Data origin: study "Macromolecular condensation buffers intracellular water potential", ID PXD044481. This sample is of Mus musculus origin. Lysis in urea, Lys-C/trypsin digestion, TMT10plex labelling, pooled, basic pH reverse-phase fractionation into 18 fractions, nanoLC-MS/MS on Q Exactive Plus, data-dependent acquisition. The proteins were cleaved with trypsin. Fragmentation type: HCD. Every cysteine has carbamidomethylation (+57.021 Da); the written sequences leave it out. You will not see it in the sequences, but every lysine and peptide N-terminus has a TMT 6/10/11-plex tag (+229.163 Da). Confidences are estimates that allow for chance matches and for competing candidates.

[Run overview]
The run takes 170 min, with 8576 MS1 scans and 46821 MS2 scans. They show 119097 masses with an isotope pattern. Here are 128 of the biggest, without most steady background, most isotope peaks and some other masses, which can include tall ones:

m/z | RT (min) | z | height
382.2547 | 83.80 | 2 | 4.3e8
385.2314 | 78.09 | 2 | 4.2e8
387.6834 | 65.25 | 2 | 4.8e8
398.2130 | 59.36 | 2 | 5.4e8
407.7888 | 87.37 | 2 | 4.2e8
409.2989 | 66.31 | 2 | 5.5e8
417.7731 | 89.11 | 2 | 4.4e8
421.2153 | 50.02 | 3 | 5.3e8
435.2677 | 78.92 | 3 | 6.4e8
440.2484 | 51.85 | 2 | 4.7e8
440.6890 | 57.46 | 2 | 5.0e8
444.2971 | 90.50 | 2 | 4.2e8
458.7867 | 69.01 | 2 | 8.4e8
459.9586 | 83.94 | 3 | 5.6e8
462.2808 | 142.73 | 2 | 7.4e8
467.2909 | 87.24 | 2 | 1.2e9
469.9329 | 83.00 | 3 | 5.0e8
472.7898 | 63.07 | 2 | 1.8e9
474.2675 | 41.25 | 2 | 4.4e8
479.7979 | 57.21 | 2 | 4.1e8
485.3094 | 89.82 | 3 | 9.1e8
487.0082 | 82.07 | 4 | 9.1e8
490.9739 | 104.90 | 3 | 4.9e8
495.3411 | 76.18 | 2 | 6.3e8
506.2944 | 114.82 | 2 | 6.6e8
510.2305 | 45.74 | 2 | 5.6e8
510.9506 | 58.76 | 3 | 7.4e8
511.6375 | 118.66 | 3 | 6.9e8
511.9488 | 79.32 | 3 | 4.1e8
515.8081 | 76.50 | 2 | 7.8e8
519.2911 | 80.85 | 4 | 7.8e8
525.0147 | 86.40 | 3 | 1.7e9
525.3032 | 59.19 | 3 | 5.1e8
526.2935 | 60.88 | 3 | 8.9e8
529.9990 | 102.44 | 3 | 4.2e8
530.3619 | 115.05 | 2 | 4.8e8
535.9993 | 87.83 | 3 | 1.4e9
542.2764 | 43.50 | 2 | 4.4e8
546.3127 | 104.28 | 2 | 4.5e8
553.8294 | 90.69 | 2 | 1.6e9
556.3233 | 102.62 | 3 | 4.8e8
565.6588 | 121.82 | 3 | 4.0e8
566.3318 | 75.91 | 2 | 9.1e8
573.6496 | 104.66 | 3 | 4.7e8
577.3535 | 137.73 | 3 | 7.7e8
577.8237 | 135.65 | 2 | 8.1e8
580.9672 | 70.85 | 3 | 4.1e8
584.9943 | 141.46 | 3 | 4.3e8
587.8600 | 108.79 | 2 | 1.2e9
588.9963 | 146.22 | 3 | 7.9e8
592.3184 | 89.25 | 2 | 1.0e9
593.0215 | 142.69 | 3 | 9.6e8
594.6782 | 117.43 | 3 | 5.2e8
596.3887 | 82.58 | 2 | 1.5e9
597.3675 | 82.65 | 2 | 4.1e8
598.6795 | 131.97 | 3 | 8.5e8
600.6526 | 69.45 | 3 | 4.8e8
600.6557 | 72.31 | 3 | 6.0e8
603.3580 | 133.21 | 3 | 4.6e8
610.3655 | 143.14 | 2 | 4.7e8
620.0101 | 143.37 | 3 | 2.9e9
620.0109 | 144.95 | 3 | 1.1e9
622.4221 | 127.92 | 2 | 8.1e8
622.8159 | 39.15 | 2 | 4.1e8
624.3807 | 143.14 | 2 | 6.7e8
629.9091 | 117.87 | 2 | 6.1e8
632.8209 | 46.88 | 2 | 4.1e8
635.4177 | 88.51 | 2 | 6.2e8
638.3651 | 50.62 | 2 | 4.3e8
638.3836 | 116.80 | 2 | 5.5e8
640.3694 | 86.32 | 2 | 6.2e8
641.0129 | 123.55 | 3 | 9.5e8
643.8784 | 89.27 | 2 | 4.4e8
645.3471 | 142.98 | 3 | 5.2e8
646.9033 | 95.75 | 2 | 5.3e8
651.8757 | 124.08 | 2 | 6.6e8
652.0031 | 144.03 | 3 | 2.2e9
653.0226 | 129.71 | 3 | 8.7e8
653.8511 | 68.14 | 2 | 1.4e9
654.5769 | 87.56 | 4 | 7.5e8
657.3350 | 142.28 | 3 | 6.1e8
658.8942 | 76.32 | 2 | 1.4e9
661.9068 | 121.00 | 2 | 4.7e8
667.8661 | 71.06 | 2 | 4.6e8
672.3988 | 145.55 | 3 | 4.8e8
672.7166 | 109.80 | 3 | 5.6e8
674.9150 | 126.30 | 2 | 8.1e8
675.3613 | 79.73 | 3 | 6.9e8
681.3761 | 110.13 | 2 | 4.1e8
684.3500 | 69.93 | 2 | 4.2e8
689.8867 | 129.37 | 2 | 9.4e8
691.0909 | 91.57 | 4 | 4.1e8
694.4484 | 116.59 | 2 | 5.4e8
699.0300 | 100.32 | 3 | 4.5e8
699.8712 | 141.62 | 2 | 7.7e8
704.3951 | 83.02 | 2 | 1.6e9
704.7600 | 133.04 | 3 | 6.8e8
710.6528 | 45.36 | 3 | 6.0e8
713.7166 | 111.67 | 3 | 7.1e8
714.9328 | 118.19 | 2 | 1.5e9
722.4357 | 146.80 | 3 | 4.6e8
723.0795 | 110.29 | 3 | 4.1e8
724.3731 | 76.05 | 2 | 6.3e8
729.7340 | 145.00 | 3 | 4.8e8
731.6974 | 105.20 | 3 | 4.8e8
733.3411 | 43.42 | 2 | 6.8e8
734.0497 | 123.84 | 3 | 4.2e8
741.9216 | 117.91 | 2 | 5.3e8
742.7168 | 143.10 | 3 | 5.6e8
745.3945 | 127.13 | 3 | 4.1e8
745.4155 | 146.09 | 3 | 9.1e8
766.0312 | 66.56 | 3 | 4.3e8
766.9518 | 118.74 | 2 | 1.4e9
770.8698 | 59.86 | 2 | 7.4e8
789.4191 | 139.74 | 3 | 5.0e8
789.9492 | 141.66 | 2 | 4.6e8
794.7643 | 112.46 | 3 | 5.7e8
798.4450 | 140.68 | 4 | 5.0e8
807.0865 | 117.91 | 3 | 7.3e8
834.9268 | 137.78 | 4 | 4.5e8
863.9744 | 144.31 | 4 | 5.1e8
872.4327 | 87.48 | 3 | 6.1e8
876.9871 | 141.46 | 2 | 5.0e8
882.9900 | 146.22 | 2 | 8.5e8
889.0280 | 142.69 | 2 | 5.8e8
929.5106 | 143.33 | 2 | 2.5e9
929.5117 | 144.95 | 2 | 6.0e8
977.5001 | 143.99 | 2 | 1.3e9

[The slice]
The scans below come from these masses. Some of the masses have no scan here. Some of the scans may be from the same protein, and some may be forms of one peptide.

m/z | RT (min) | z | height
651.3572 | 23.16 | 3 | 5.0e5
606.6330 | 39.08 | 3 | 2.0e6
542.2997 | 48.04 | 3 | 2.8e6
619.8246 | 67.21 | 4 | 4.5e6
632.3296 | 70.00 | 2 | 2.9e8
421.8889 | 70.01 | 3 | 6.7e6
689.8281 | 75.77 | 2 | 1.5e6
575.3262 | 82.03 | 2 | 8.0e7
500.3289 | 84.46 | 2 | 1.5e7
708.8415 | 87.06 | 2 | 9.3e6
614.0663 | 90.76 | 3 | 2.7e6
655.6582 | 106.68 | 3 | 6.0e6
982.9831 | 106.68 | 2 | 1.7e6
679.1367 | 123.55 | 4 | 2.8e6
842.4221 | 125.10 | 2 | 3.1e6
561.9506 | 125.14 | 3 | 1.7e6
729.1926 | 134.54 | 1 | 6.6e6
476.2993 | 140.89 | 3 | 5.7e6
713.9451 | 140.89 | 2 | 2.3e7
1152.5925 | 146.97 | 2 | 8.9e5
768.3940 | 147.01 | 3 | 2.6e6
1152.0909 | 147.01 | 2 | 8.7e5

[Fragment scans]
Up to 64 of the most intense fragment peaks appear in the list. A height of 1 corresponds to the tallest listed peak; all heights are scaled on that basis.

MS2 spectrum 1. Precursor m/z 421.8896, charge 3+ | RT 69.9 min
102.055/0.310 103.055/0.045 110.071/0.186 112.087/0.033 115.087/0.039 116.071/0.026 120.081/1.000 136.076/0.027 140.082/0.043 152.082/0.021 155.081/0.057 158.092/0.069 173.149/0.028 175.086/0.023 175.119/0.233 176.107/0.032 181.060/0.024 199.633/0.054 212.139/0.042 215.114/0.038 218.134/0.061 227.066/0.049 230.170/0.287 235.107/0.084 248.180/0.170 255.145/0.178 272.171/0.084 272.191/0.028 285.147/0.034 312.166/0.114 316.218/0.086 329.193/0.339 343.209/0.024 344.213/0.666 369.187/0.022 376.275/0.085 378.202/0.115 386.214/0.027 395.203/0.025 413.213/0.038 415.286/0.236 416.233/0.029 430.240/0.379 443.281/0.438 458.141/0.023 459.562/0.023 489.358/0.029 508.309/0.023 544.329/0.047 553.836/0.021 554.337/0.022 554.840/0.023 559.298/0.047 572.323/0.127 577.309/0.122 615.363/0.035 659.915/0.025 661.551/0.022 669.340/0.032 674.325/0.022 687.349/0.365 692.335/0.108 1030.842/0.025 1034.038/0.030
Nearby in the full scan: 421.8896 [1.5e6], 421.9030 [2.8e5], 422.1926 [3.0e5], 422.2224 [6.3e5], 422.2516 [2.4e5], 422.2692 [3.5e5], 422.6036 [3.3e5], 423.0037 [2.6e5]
Interpreted peaks: [(175.119, "y1"), (272.171, "y2"), (329.193, "y3"), (430.240, "y4"), (577.309, "y5"), (692.335, "y6"), (344.213, "b1"), (443.281, "b2"), (572.323, "b3"), (687.349, "b4"), (158.092, "y1-NH3"), (255.145, "y2-NH3"), (312.166, "y3-NH3"), (413.213, "y4-NH3"), (559.298, "y5-H2O"), (674.325, "y6-H2O"), (669.340, "b4-H2O"), (316.218, "a1"), (415.286, "a2"), (544.329, "a3"), (155.081, "GP internal"), (102.055, "immonium E"), (112.087, "immonium R-NH3"), (120.081, "immonium F"), (230.170, "intact tag")]
Interpretation: NVEDFTGPR [high, 99%]
Source protein: Signal peptidase complex subunit 3 (Spcs3, Q6ZWQ7)

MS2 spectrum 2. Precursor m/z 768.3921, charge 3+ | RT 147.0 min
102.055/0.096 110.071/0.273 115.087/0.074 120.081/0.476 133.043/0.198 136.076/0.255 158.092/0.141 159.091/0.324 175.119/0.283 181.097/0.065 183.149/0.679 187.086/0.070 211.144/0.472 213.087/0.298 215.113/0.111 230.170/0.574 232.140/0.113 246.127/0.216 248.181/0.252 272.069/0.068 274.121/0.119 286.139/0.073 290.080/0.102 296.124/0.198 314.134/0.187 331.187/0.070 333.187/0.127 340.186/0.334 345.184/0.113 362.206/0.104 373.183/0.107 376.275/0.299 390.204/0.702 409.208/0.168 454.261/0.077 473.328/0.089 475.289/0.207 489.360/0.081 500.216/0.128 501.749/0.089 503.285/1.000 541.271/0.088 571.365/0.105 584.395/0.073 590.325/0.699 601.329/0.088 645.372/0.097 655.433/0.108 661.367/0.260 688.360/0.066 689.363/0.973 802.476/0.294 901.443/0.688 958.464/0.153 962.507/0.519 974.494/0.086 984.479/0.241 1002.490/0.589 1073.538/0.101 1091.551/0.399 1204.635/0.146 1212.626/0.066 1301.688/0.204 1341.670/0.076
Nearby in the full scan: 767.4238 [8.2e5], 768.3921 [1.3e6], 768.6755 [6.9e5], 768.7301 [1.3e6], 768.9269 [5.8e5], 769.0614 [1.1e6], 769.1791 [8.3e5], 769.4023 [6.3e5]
Interpreted peaks: [(175.119, "y1"), (232.140, "y2"), (333.187, "y3"), (590.325, "y6"), (802.476, "y8"), (962.507, "y9"), (1091.551, "y10"), (1204.635, "y11"), (1301.688, "y12"), (390.204, "b1"), (503.285, "b2"), (689.363, "b3"), (901.443, "b5"), (1002.490, "b6"), (1212.626, "b8"), (1341.670, "b9"), (158.092, "y1-NH3"), (215.113, "y2-NH3"), (373.183, "y4-NH3"), (1073.538, "y10-H2O"), (984.479, "b6-H2O"), (362.206, "a1"), (475.289, "a2"), (661.367, "a3"), (974.494, "a6"), (183.149, "PL-CO internal"), (211.144, "PL internal"), (213.087, "PD internal"), (246.127, "CI-CO internal"), (272.069, "EC-H2O internal"), (274.121, "CI internal"), (290.080, "EC internal"), (296.124, "PDT-H2O internal"), (314.134, "PDT internal"), (340.186, "PLE internal"), (500.216, "WPDT internal"), (102.055, "immonium E"), (133.043, "immonium C(cam)"), (159.091, "immonium W"), (230.170, "intact tag")]
Interpretation: CIWPDTPLECIVSLGTGR [high, 99%]
Source protein: Calcium-independent phospholipase A2-gamma (Pnpla8, Q8K1N1)

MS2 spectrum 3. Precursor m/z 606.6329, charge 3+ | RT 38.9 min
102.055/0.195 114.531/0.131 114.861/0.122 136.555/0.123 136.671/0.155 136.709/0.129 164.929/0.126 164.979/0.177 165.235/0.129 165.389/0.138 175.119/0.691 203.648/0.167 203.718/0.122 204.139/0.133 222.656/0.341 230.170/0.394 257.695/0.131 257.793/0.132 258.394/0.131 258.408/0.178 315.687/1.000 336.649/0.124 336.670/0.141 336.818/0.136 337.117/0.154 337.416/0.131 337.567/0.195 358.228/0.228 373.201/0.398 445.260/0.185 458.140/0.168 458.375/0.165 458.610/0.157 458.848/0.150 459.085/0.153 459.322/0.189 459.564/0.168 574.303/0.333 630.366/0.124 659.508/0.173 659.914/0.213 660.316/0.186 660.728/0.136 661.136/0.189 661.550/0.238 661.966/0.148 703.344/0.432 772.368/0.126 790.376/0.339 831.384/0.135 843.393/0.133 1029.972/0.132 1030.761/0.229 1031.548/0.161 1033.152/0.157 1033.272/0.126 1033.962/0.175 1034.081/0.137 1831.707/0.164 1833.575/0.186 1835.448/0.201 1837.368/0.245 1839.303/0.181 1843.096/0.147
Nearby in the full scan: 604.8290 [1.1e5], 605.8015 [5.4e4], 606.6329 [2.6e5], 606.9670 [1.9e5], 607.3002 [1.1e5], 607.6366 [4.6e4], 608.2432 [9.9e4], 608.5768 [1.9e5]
Interpreted peaks: [(175.119, "y1"), (222.656, "y3 2+"), (630.366, "y5"), (315.687, "y5 2+"), (373.201, "y6 2+"), (358.228, "b1"), (445.260, "b2"), (574.303, "b3"), (703.344, "b4"), (790.376, "b5"), (843.393, "y7-NH3"), (772.368, "b5-H2O"), (102.055, "immonium E"), (230.170, "intact tag")]
Interpretation: QSEESPADDGELRR [high, 99%]
Source protein: Transcriptional regulator ATRX (Atrx, Q61687)

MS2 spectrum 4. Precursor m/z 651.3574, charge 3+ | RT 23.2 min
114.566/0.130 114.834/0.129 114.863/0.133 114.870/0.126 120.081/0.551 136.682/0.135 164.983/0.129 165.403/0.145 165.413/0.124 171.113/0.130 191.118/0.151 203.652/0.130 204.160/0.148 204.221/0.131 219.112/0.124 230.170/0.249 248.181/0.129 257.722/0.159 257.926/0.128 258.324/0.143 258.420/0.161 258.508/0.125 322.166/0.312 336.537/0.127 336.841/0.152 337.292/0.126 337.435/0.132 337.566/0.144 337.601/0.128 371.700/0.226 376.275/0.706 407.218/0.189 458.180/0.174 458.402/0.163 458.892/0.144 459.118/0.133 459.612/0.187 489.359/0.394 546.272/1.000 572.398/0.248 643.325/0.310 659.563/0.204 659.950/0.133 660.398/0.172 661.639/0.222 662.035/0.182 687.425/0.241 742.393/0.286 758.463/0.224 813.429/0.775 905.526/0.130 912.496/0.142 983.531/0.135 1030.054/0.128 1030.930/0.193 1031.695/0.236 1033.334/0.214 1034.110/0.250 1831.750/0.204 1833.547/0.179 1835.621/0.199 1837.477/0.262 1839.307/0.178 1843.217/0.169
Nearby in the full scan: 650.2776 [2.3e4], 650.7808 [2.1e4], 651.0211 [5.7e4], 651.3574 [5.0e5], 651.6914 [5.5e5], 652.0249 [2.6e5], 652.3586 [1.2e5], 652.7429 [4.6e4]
Interpreted peaks: [(376.275, "y1"), (489.359, "y2"), (546.272, "b3"), (643.325, "b4"), (742.393, "b5"), (813.429, "b6"), (912.496, "b7"), (983.531, "b8"), (572.398, "y3-CH4SO"), (687.425, "y4-CH4SO"), (758.463, "y5-CH4SO"), (905.526, "y6-CH4SO"), (120.081, "immonium F"), (230.170, "intact tag")]
Interpretation: SNDPVAVAFADM(+15.99)LK [high, 99%]
Source protein: Tropomodulin-3 (Tmod3, Q9JHJ0)

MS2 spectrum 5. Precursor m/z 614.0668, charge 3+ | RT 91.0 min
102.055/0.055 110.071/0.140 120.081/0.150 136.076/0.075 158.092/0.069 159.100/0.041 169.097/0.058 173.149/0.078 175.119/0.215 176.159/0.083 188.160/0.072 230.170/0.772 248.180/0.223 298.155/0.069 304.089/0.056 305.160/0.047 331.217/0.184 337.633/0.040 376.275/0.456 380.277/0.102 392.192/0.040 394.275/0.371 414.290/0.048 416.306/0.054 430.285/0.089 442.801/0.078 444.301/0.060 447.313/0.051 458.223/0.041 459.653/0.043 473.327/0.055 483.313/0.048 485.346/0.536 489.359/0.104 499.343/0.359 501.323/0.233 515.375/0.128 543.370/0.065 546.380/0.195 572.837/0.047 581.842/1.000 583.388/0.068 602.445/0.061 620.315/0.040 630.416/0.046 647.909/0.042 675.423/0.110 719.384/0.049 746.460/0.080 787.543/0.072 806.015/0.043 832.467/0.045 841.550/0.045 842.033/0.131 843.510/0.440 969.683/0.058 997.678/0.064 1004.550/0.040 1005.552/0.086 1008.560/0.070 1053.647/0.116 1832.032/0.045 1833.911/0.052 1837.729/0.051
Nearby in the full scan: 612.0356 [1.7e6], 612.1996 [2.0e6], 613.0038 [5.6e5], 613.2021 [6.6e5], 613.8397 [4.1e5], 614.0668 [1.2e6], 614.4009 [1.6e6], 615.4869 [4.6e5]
Interpreted peaks: [(376.275, "y1"), (489.359, "y2"), (546.380, "y3"), (675.423, "y4"), (746.460, "y5"), (843.510, "y6"), (1053.647, "y8"), (331.217, "b1"), (430.285, "b2"), (787.543, "b3"), (394.275, "b3 2+"), (442.801, "b4 2+"), (997.678, "b5"), (499.343, "b5 2+"), (583.388, "b7 2+"), (647.909, "b8 2+"), (969.683, "a5"), (102.055, "immonium E"), (230.170, "intact tag")]
Interpretation: TVKPIPAEGIK [high, 99%]
Source protein: Aryl hydrocarbon receptor (Ahr, P30561)

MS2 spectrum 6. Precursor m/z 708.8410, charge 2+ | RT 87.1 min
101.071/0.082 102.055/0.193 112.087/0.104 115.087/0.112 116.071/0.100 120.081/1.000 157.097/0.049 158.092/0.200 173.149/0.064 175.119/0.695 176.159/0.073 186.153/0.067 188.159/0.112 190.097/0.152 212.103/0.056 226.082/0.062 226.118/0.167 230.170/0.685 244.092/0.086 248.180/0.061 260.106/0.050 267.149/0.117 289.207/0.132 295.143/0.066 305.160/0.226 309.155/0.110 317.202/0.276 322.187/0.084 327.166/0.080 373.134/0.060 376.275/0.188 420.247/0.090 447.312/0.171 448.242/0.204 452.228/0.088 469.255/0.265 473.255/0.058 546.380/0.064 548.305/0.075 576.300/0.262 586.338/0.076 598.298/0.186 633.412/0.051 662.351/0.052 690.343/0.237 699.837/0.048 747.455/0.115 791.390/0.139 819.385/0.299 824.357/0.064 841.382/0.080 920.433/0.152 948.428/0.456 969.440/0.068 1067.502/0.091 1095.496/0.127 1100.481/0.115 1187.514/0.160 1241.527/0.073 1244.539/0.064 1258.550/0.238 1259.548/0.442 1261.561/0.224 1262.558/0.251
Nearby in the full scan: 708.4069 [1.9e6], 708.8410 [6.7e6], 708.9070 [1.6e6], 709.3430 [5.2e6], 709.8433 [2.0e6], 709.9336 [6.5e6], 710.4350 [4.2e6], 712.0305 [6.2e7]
Interpreted peaks: [(175.119, "y1"), (322.187, "y2"), (469.255, "y3"), (598.298, "y4"), (841.382, "y6"), (969.440, "y7"), (1100.481, "y8"), (317.202, "b1"), (448.242, "b2"), (576.300, "b3"), (690.343, "b4"), (819.385, "b5"), (948.428, "b6"), (1095.496, "b7"), (158.092, "y1-NH3"), (305.160, "y2-NH3"), (452.228, "y3-NH3"), (824.357, "y6-NH3"), (289.207, "a1"), (420.247, "a2"), (548.305, "a3"), (662.351, "a4"), (791.390, "a5"), (920.433, "a6"), (1067.502, "a7"), (699.837, "p-H2O 2+"), (226.082, "NE-H2O internal"), (244.092, "NE internal"), (260.106, "MQ internal"), (267.149, "FF-CO internal"), (295.143, "FF internal"), (373.134, "NEE internal"), (101.071, "immonium Q"), (102.055, "immonium E"), (112.087, "immonium R-NH3"), (120.081, "immonium F"), (230.170, "intact tag")]
Interpretation: SMQNEEFFR [high, 99%]
Source protein: Aryl hydrocarbon receptor (Ahr, P30561)

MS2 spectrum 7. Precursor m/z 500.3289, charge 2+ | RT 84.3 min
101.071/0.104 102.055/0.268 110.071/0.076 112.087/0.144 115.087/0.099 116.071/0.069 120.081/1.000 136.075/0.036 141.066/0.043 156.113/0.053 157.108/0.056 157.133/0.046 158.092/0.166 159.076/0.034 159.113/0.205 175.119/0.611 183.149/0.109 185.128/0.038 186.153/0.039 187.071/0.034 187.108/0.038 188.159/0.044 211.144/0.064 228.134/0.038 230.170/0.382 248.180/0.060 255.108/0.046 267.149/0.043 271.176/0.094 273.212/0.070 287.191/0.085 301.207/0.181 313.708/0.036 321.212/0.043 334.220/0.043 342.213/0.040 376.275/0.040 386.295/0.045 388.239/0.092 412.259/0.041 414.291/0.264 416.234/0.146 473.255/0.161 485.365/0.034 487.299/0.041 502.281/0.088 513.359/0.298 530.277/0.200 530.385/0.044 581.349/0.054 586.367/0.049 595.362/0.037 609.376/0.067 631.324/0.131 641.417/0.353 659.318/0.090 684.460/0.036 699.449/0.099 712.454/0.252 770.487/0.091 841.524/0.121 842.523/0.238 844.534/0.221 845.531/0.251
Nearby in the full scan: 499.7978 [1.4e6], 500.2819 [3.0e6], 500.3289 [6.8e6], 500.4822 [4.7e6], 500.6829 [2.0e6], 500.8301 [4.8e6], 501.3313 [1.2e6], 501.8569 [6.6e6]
Interpreted peaks: [(175.119, "y1"), (487.299, "y4"), (586.367, "y5"), (699.449, "y6"), (301.207, "b1"), (414.291, "b2"), (513.359, "b3"), (641.417, "b4"), (712.454, "b5"), (157.108, "y1-H2O"), (158.092, "y1-NH3"), (271.176, "y2-NH3"), (342.213, "y3-NH3"), (273.212, "a1"), (386.295, "a2"), (485.365, "a3"), (684.460, "a5"), (101.071, "immonium Q"), (112.087, "immonium R-NH3"), (230.170, "intact tag")]
Interpretation: ALVQALR [high, 99%]
Source protein: Calcium-independent phospholipase A2-gamma (Pnpla8, Q8K1N1)

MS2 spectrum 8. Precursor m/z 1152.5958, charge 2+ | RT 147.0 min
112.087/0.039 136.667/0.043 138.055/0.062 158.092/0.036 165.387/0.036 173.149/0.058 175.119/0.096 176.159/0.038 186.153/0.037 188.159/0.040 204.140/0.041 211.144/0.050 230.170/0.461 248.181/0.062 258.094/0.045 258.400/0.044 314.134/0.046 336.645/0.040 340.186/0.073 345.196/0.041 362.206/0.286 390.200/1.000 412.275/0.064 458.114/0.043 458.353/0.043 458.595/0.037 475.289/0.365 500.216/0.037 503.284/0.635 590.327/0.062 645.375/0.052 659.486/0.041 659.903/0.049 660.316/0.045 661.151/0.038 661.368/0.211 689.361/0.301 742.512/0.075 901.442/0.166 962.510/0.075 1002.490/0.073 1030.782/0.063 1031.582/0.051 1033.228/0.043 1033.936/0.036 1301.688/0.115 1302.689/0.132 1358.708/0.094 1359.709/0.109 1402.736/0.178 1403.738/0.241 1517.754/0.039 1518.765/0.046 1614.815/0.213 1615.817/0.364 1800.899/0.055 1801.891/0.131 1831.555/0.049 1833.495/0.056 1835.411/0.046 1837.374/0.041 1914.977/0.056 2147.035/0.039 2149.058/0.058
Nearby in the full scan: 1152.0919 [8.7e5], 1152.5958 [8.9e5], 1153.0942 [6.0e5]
Interpreted peaks: [(175.119, "y1"), (590.327, "y6"), (962.510, "y9"), (1301.688, "y12"), (1402.736, "y13"), (1517.754, "y14"), (390.200, "b1"), (503.284, "b2"), (689.361, "b3"), (901.442, "b5"), (1002.490, "b6"), (1800.899, "b13"), (158.092, "y1-NH3"), (362.206, "a1"), (475.289, "a2"), (661.368, "a3"), (211.144, "PL internal"), (314.134, "PDT internal"), (340.186, "PLE internal"), (500.216, "WPDT internal"), (112.087, "immonium R-NH3"), (230.170, "intact tag"), (1302.689, "y12 isotope"), (1403.738, "y13 isotope"), (1518.765, "y14 isotope"), (1801.891, "b13 isotope")]
Interpretation: CIWPDTPLECIVSLGTGR with an M+1 precursor [high, 99%]
Source protein: Calcium-independent phospholipase A2-gamma (Pnpla8, Q8K1N1)

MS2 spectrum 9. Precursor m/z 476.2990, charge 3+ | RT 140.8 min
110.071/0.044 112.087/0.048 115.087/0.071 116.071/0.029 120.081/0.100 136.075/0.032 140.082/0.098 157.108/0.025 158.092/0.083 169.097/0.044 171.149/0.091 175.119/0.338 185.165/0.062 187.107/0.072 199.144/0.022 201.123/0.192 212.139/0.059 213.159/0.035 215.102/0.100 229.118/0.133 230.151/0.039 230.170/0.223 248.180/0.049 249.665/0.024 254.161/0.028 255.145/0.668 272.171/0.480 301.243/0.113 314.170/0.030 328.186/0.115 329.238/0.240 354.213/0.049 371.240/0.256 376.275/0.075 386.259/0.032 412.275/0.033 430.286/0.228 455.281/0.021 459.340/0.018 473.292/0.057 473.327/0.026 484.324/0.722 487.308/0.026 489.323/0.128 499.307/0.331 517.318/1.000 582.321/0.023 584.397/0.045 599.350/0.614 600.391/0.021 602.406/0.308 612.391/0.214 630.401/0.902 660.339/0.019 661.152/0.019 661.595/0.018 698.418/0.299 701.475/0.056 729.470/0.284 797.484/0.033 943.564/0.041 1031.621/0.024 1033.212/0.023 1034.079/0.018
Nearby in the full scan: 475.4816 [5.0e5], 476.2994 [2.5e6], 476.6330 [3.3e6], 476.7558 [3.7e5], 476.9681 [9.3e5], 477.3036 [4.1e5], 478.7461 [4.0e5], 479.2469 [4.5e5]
Interpreted peaks: [(175.119, "y1"), (272.171, "y2"), (371.240, "y3"), (484.324, "y4"), (599.350, "y5"), (698.418, "y6"), (797.484, "y7"), (499.307, "y9 2+"), (329.238, "b1"), (430.286, "b2"), (517.318, "b3"), (630.401, "b4"), (729.470, "b5"), (943.564, "b7"), (157.108, "y1-H2O"), (158.092, "y1-NH3"), (254.161, "y2-H2O"), (255.145, "y2-NH3"), (354.213, "y3-NH3"), (582.321, "y5-NH3"), (412.275, "b2-H2O"), (612.391, "b4-H2O"), (301.243, "a1"), (489.323, "a3"), (602.406, "a4"), (701.475, "a5"), (171.149, "VV-CO internal"), (185.165, "LV-CO internal"), (187.107, "VD-CO internal"), (199.144, "VV internal"), (201.123, "SL internal"), (213.159, "LV internal"), (215.102, "VD internal"), (229.118, "DI internal"), (314.170, "VVD internal"), (328.186, "VDI internal"), (112.087, "immonium R-NH3"), (230.170, "intact tag")]
Interpretation: VTSLVVDIVPR [high, 99%]
Source protein: Acylamino-acid-releasing enzyme (Apeh, Q8R146)

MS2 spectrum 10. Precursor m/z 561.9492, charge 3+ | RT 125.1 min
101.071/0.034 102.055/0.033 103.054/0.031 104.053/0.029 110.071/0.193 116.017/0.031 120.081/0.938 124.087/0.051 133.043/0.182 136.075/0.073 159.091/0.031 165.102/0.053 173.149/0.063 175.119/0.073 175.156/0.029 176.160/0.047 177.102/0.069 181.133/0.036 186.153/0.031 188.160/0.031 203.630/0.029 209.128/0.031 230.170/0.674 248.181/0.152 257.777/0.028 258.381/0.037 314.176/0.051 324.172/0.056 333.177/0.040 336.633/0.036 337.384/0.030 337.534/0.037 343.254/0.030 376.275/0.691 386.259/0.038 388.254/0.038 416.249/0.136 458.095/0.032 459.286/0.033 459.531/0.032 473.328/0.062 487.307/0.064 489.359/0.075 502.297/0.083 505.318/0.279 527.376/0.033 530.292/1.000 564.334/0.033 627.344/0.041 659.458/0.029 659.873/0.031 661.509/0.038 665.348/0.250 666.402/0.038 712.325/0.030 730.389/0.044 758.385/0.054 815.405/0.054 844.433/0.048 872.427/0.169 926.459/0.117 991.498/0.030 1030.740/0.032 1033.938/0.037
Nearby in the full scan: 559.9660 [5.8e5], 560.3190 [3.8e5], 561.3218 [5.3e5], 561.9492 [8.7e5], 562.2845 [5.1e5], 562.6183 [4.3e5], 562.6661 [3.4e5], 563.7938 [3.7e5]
Interpreted peaks: [(376.275, "y1"), (505.318, "y2"), (665.348, "y3"), (333.177, "y3 2+"), (926.459, "y6"), (416.249, "b1"), (530.292, "b2"), (627.344, "b3"), (758.385, "b4"), (815.405, "b5"), (872.427, "b6"), (487.307, "y2-H2O"), (324.172, "y3-H2O 2+"), (388.254, "a1"), (502.297, "a2"), (730.389, "a4"), (844.433, "a6"), (102.055, "immonium E"), (104.053, "immonium M"), (120.081, "immonium F"), (133.043, "immonium C(cam)"), (159.091, "immonium W"), (230.170, "intact tag")]
Interpretation: WNPMGGFCEK [high, 99%]
Source protein: Tectonin beta-propeller repeat-containing protein 1 (Tecpr1, Q80VP0)

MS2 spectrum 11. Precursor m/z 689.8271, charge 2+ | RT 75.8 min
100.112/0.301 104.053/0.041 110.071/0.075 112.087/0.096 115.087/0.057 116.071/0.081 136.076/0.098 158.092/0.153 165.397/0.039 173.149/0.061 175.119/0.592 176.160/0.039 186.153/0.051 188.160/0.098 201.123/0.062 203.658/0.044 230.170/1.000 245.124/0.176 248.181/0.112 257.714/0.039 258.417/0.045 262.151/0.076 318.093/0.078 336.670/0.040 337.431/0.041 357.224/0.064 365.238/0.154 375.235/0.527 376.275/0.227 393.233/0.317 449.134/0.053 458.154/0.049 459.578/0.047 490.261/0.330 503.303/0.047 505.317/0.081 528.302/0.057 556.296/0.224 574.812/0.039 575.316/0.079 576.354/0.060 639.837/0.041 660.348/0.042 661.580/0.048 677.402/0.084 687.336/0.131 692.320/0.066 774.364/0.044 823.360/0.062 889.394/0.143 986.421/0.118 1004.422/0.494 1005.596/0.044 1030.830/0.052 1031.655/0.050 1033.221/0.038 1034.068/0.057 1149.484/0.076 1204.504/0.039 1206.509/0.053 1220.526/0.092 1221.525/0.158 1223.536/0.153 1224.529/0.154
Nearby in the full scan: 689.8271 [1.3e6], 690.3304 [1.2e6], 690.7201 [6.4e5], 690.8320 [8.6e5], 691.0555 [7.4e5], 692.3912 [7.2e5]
Interpreted peaks: [(175.119, "y1"), (262.151, "y2"), (375.235, "y3"), (490.261, "y4"), (692.320, "y6"), (823.360, "y7"), (986.421, "y8"), (393.233, "b1"), (556.296, "b2"), (687.336, "b3"), (774.364, "b4"), (889.394, "b5"), (1004.422, "b6"), (158.092, "y1-NH3"), (245.124, "y2-NH3"), (357.224, "y3-H2O"), (365.238, "a1"), (528.302, "a2"), (201.123, "IS internal"), (318.093, "SDD internal"), (449.134, "MSDD internal"), (104.053, "immonium M"), (112.087, "immonium R-NH3"), (136.076, "immonium Y"), (230.170, "intact tag")]
Interpretation: YYMSDDISR [high, 99%]
Source protein: Transcriptional regulator ATRX (Atrx, Q61687)

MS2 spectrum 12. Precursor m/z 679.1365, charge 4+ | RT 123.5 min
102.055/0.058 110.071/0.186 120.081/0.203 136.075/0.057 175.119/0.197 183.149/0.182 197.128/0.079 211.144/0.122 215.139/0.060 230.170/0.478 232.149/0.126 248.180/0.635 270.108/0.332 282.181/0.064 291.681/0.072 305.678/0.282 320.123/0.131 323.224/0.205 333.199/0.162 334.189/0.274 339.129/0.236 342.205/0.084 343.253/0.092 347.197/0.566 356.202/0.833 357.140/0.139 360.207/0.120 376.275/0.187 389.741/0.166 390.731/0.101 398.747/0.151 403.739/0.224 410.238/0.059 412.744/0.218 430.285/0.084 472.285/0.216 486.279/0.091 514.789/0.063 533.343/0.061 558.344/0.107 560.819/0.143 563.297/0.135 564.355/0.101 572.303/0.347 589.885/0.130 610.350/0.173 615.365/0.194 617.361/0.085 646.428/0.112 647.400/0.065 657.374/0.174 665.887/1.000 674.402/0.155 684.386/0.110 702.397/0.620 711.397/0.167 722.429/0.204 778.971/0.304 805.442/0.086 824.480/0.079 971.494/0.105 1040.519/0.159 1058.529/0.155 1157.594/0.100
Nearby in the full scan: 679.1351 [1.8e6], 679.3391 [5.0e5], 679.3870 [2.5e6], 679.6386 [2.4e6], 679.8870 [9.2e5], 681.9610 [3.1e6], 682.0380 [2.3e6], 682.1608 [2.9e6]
Interpreted peaks: [(175.119, "y1"), (472.285, "y4"), (560.819, "y10 2+"), (617.361, "y11 2+"), (665.887, "y12 2+"), (722.429, "y13 2+"), (778.971, "y14 2+"), (343.253, "b1"), (430.285, "b2"), (558.344, "b3"), (615.365, "b4"), (702.397, "b5"), (971.494, "b8"), (1058.529, "b9"), (1157.594, "b10"), (805.442, "y7-NH3"), (657.374, "y12-NH3 2+"), (684.386, "b5-H2O"), (1040.519, "b9-H2O"), (674.402, "a5"), (270.108, "PGD internal"), (282.181, "PLA internal"), (357.140, "SPGD internal"), (410.238, "PLAQ internal"), (110.071, "immonium H"), (230.170, "intact tag")]
Interpretation: LSQGSPGDSVLIPLAQVGHRPLSR [high, 99%]
Source protein: Histone deacetylase 7 (Hdac7, Q8C2B3)

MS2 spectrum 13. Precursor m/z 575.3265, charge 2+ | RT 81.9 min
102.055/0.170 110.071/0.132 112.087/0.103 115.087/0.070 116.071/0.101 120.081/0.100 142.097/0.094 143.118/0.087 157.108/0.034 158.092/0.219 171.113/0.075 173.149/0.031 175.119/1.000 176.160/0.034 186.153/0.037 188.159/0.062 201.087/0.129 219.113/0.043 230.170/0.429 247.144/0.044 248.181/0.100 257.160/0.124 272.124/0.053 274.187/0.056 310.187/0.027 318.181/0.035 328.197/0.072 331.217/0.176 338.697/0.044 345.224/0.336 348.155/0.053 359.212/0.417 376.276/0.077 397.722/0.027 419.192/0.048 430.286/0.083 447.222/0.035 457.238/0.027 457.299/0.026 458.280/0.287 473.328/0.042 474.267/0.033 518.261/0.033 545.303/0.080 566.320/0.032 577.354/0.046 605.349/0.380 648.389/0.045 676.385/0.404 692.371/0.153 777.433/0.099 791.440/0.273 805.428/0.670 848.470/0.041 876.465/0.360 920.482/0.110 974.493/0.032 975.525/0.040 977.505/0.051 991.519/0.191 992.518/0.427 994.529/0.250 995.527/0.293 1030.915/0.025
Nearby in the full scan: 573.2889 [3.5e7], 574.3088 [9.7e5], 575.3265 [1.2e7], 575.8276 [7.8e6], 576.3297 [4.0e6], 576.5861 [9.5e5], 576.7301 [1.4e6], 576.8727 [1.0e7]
Interpreted peaks: [(175.119, "y1"), (274.187, "y2"), (345.224, "y3"), (474.267, "y4"), (545.303, "y5"), (692.371, "y6"), (791.440, "y7"), (359.212, "b1"), (458.280, "b2"), (605.349, "b3"), (676.385, "b4"), (805.428, "b5"), (876.465, "b6"), (975.525, "b7"), (157.108, "y1-H2O"), (158.092, "y1-NH3"), (257.160, "y2-NH3"), (328.197, "y3-NH3"), (457.238, "y4-NH3"), (331.217, "a1"), (430.286, "a2"), (577.354, "a3"), (648.389, "a4"), (777.433, "a5"), (848.470, "a6"), (566.320, "p-H2O 2+"), (143.118, "AV-CO internal"), (171.113, "AV internal"), (201.087, "AE internal"), (219.113, "FA internal"), (247.144, "VF internal"), (272.124, "AEA internal"), (318.181, "VFA internal"), (348.155, "FAE internal"), (419.192, "FAEA internal"), (447.222, "VFAE internal"), (102.055, "immonium E"), (112.087, "immonium R-NH3"), (120.081, "immonium F"), (230.170, "intact tag")]
Interpretation: EVFAEAVR [high, 99%]
Source protein: Rho-related GTP-binding protein RhoG (Rhog, P84096)

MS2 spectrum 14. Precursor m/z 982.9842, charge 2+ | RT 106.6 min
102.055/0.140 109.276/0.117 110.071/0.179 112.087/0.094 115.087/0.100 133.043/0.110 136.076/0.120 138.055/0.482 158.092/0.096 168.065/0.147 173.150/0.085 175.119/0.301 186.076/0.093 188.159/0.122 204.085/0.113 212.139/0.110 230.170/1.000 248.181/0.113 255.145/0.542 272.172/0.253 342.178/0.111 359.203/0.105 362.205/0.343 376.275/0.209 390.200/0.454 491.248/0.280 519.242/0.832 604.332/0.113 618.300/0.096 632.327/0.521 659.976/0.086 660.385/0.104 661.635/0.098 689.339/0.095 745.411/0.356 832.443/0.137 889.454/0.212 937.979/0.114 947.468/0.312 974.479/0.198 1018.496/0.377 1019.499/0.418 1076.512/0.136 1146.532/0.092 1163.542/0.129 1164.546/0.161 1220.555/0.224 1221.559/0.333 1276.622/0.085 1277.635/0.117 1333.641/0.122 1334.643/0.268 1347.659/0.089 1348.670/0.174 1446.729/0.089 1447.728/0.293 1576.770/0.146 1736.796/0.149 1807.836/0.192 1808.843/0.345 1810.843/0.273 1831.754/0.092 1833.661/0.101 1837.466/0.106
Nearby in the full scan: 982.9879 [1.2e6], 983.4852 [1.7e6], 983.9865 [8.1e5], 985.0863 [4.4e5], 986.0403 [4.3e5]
Interpreted peaks: [(175.119, "y1"), (272.172, "y2"), (359.203, "y3"), (618.300, "y5"), (689.339, "y6"), (889.454, "y8"), (1018.496, "y9"), (1220.555, "y11"), (1333.641, "y12"), (390.200, "b1"), (519.242, "b2"), (632.327, "b3"), (745.411, "b4"), (832.443, "b5"), (947.468, "b6"), (1076.512, "b7"), (1163.542, "b8"), (1276.622, "b9"), (1347.659, "b10"), (1446.729, "b11"), (158.092, "y1-NH3"), (255.145, "y2-NH3"), (342.178, "y3-NH3"), (362.205, "a1"), (491.248, "a2"), (604.332, "a3"), (102.055, "immonium E"), (112.087, "immonium R-NH3"), (133.043, "immonium C(cam)"), (230.170, "intact tag"), (1019.499, "y9 isotope"), (1164.546, "b8 isotope"), (1221.559, "y11 isotope"), (1277.635, "b9 isotope")]
Interpretation: CELLSDESLAVCSPR [high, 99%]
Source protein: Acylamino-acid-releasing enzyme (Apeh, Q8R146)

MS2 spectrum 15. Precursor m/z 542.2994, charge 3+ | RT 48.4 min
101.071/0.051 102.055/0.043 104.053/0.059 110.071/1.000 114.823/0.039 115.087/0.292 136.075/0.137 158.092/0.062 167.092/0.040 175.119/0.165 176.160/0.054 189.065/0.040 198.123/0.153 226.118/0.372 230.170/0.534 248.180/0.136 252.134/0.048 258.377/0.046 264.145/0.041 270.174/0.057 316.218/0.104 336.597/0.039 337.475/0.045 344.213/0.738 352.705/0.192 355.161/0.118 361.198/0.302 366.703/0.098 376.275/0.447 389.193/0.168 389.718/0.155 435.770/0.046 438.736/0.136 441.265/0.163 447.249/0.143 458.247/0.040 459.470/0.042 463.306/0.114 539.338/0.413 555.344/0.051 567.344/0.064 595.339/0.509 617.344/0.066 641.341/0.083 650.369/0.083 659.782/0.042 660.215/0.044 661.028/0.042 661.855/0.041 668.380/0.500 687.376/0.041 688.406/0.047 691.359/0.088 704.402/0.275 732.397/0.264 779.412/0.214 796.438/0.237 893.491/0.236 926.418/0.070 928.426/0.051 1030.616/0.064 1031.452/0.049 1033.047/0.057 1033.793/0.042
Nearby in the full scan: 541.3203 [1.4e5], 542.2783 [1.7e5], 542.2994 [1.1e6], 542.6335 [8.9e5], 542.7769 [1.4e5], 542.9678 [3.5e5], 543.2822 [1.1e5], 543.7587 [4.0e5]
Interpreted peaks: [(376.275, "y1"), (539.338, "y2"), (270.174, "y2 2+"), (668.380, "y3"), (796.438, "y4"), (893.491, "y5"), (447.249, "y5 2+"), (641.341, "y9 2+"), (344.213, "b1"), (441.265, "b2"), (595.339, "b4"), (732.397, "b5"), (366.703, "b5 2+"), (650.369, "y3-H2O"), (779.412, "y4-NH3"), (389.718, "y4-H2O 2+"), (438.736, "y5-NH3 2+"), (316.218, "a1"), (567.344, "a4"), (704.402, "a5"), (198.123, "PQ-CO internal"), (226.118, "PQ internal"), (252.134, "PPG internal"), (355.161, "PQE internal"), (389.193, "PPGH internal"), (101.071, "immonium Q"), (102.055, "immonium E"), (110.071, "immonium H"), (136.075, "immonium Y"), (230.170, "intact tag")]
Interpretation: NPPGHPQEYK [high, 99%]
Source protein: Anoctamin-6 (Ano6, Q6P9J9)

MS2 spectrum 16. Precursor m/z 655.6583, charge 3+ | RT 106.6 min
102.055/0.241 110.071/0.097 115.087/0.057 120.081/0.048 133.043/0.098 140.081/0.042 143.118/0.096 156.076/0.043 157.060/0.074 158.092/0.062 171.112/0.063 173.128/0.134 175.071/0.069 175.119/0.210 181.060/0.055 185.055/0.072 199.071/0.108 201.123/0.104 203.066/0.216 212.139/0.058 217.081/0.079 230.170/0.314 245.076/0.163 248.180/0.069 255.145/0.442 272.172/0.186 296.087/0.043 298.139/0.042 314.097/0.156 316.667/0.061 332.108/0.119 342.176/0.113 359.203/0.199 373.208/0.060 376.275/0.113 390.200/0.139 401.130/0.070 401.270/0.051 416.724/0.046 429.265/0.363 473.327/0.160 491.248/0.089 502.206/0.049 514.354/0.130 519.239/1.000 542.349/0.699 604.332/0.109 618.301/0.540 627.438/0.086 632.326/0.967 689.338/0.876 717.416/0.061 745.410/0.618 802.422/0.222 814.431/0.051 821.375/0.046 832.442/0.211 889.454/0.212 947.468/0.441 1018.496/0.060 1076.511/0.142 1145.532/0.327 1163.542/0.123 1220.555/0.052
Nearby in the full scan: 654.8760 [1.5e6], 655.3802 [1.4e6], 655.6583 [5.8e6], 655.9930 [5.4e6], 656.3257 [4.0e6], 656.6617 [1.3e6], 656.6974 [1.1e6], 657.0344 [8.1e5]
Same neutral mass as scan 14, at another charge and at about the same time. Recurring here: scan 14's y1, y2, y3, y5, y6, y8, y9 and y11.
Interpreted peaks: [(175.119, "y1"), (272.172, "y2"), (359.203, "y3"), (618.301, "y5"), (689.338, "y6"), (802.422, "y7"), (889.454, "y8"), (1018.496, "y9"), (1220.555, "y11"), (390.200, "b1"), (519.239, "b2"), (632.326, "b3"), (745.410, "b4"), (832.442, "b5"), (947.468, "b6"), (1076.511, "b7"), (1163.542, "b8"), (158.092, "y1-NH3"), (255.145, "y2-NH3"), (342.176, "y3-NH3"), (502.206, "y4-NH3"), (814.431, "b5-H2O"), (1145.532, "b8-H2O"), (491.248, "a2"), (604.332, "a3"), (717.416, "a4"), (143.118, "AV-CO internal"), (171.112, "AV internal"), (173.128, "LS-CO internal"), (175.071, "SD-CO internal"), (185.055, "SD-H2O internal"), (199.071, "ES-H2O internal"), (201.123, "LS internal"), (203.066, "SD internal"), (217.081, "ES internal"), (245.076, "DE internal"), (314.097, "SDE-H2O internal"), (332.108, "SDE internal"), (102.055, "immonium E"), (133.043, "immonium C(cam)"), (230.170, "intact tag")]
Interpretation: CELLSDESLAVCSPR [high, 99%]
Source protein: Acylamino-acid-releasing enzyme (Apeh, Q8R146)

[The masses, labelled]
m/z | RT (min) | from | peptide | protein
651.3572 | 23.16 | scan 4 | SNDPVAVAFADM(+15.99)LK | Tmod3
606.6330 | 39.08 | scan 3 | QSEESPADDGELRR | Atrx
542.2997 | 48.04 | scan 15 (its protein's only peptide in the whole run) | NPPGHPQEYK | Ano6 (rests on one peptide)
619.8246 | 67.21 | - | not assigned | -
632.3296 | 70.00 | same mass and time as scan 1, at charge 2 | NVEDFTGPR | Spcs3
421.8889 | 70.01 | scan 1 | NVEDFTGPR | Spcs3
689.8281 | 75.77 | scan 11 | YYMSDDISR | Atrx
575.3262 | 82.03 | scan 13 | EVFAEAVR | Rhog
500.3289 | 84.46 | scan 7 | ALVQALR | Pnpla8
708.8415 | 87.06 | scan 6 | SMQNEEFFR | Ahr
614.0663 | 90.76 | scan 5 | TVKPIPAEGIK | Ahr
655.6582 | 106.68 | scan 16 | CELLSDESLAVCSPR | Apeh
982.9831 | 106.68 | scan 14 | CELLSDESLAVCSPR | Apeh
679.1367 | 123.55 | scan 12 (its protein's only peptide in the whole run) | LSQGSPGDSVLIPLAQVGHRPLSR | Hdac7 (rests on one peptide)
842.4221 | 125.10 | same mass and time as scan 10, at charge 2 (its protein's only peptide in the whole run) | WNPMGGFCEK | Tecpr1 (rests on one peptide)
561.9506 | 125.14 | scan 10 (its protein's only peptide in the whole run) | WNPMGGFCEK | Tecpr1 (rests on one peptide)
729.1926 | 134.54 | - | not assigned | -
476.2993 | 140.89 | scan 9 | VTSLVVDIVPR | Apeh
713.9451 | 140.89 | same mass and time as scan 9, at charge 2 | VTSLVVDIVPR | Apeh
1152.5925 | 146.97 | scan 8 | CIWPDTPLECIVSLGTGR with an M+1 precursor | Pnpla8
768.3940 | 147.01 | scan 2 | CIWPDTPLECIVSLGTGR | Pnpla8
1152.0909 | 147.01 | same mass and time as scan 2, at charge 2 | CIWPDTPLECIVSLGTGR | Pnpla8

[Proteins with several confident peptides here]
- Scans 2, 7 and 8: 2 peptides of Calcium-independent phospholipase A2-gamma (Pnpla8, Q8K1N1). These scans cover residues 359-365 and 639-656 of its 776 residues.
- Scans 3 and 11: 2 peptides of Transcriptional regulator ATRX (Atrx, Q61687). These scans cover residues 202-210 and 1286-1299 of its 2476 residues.
- Scans 5 and 6: 2 peptides of Aryl hydrocarbon receptor (Ahr, P30561). These scans cover residues 21-31 and 547-555 of its 848 residues.
- Scans 9, 14 and 16: 2 peptides of Acylamino-acid-releasing enzyme (Apeh, Q8R146). These scans cover residues 292-306 and 340-350 of its 732 residues.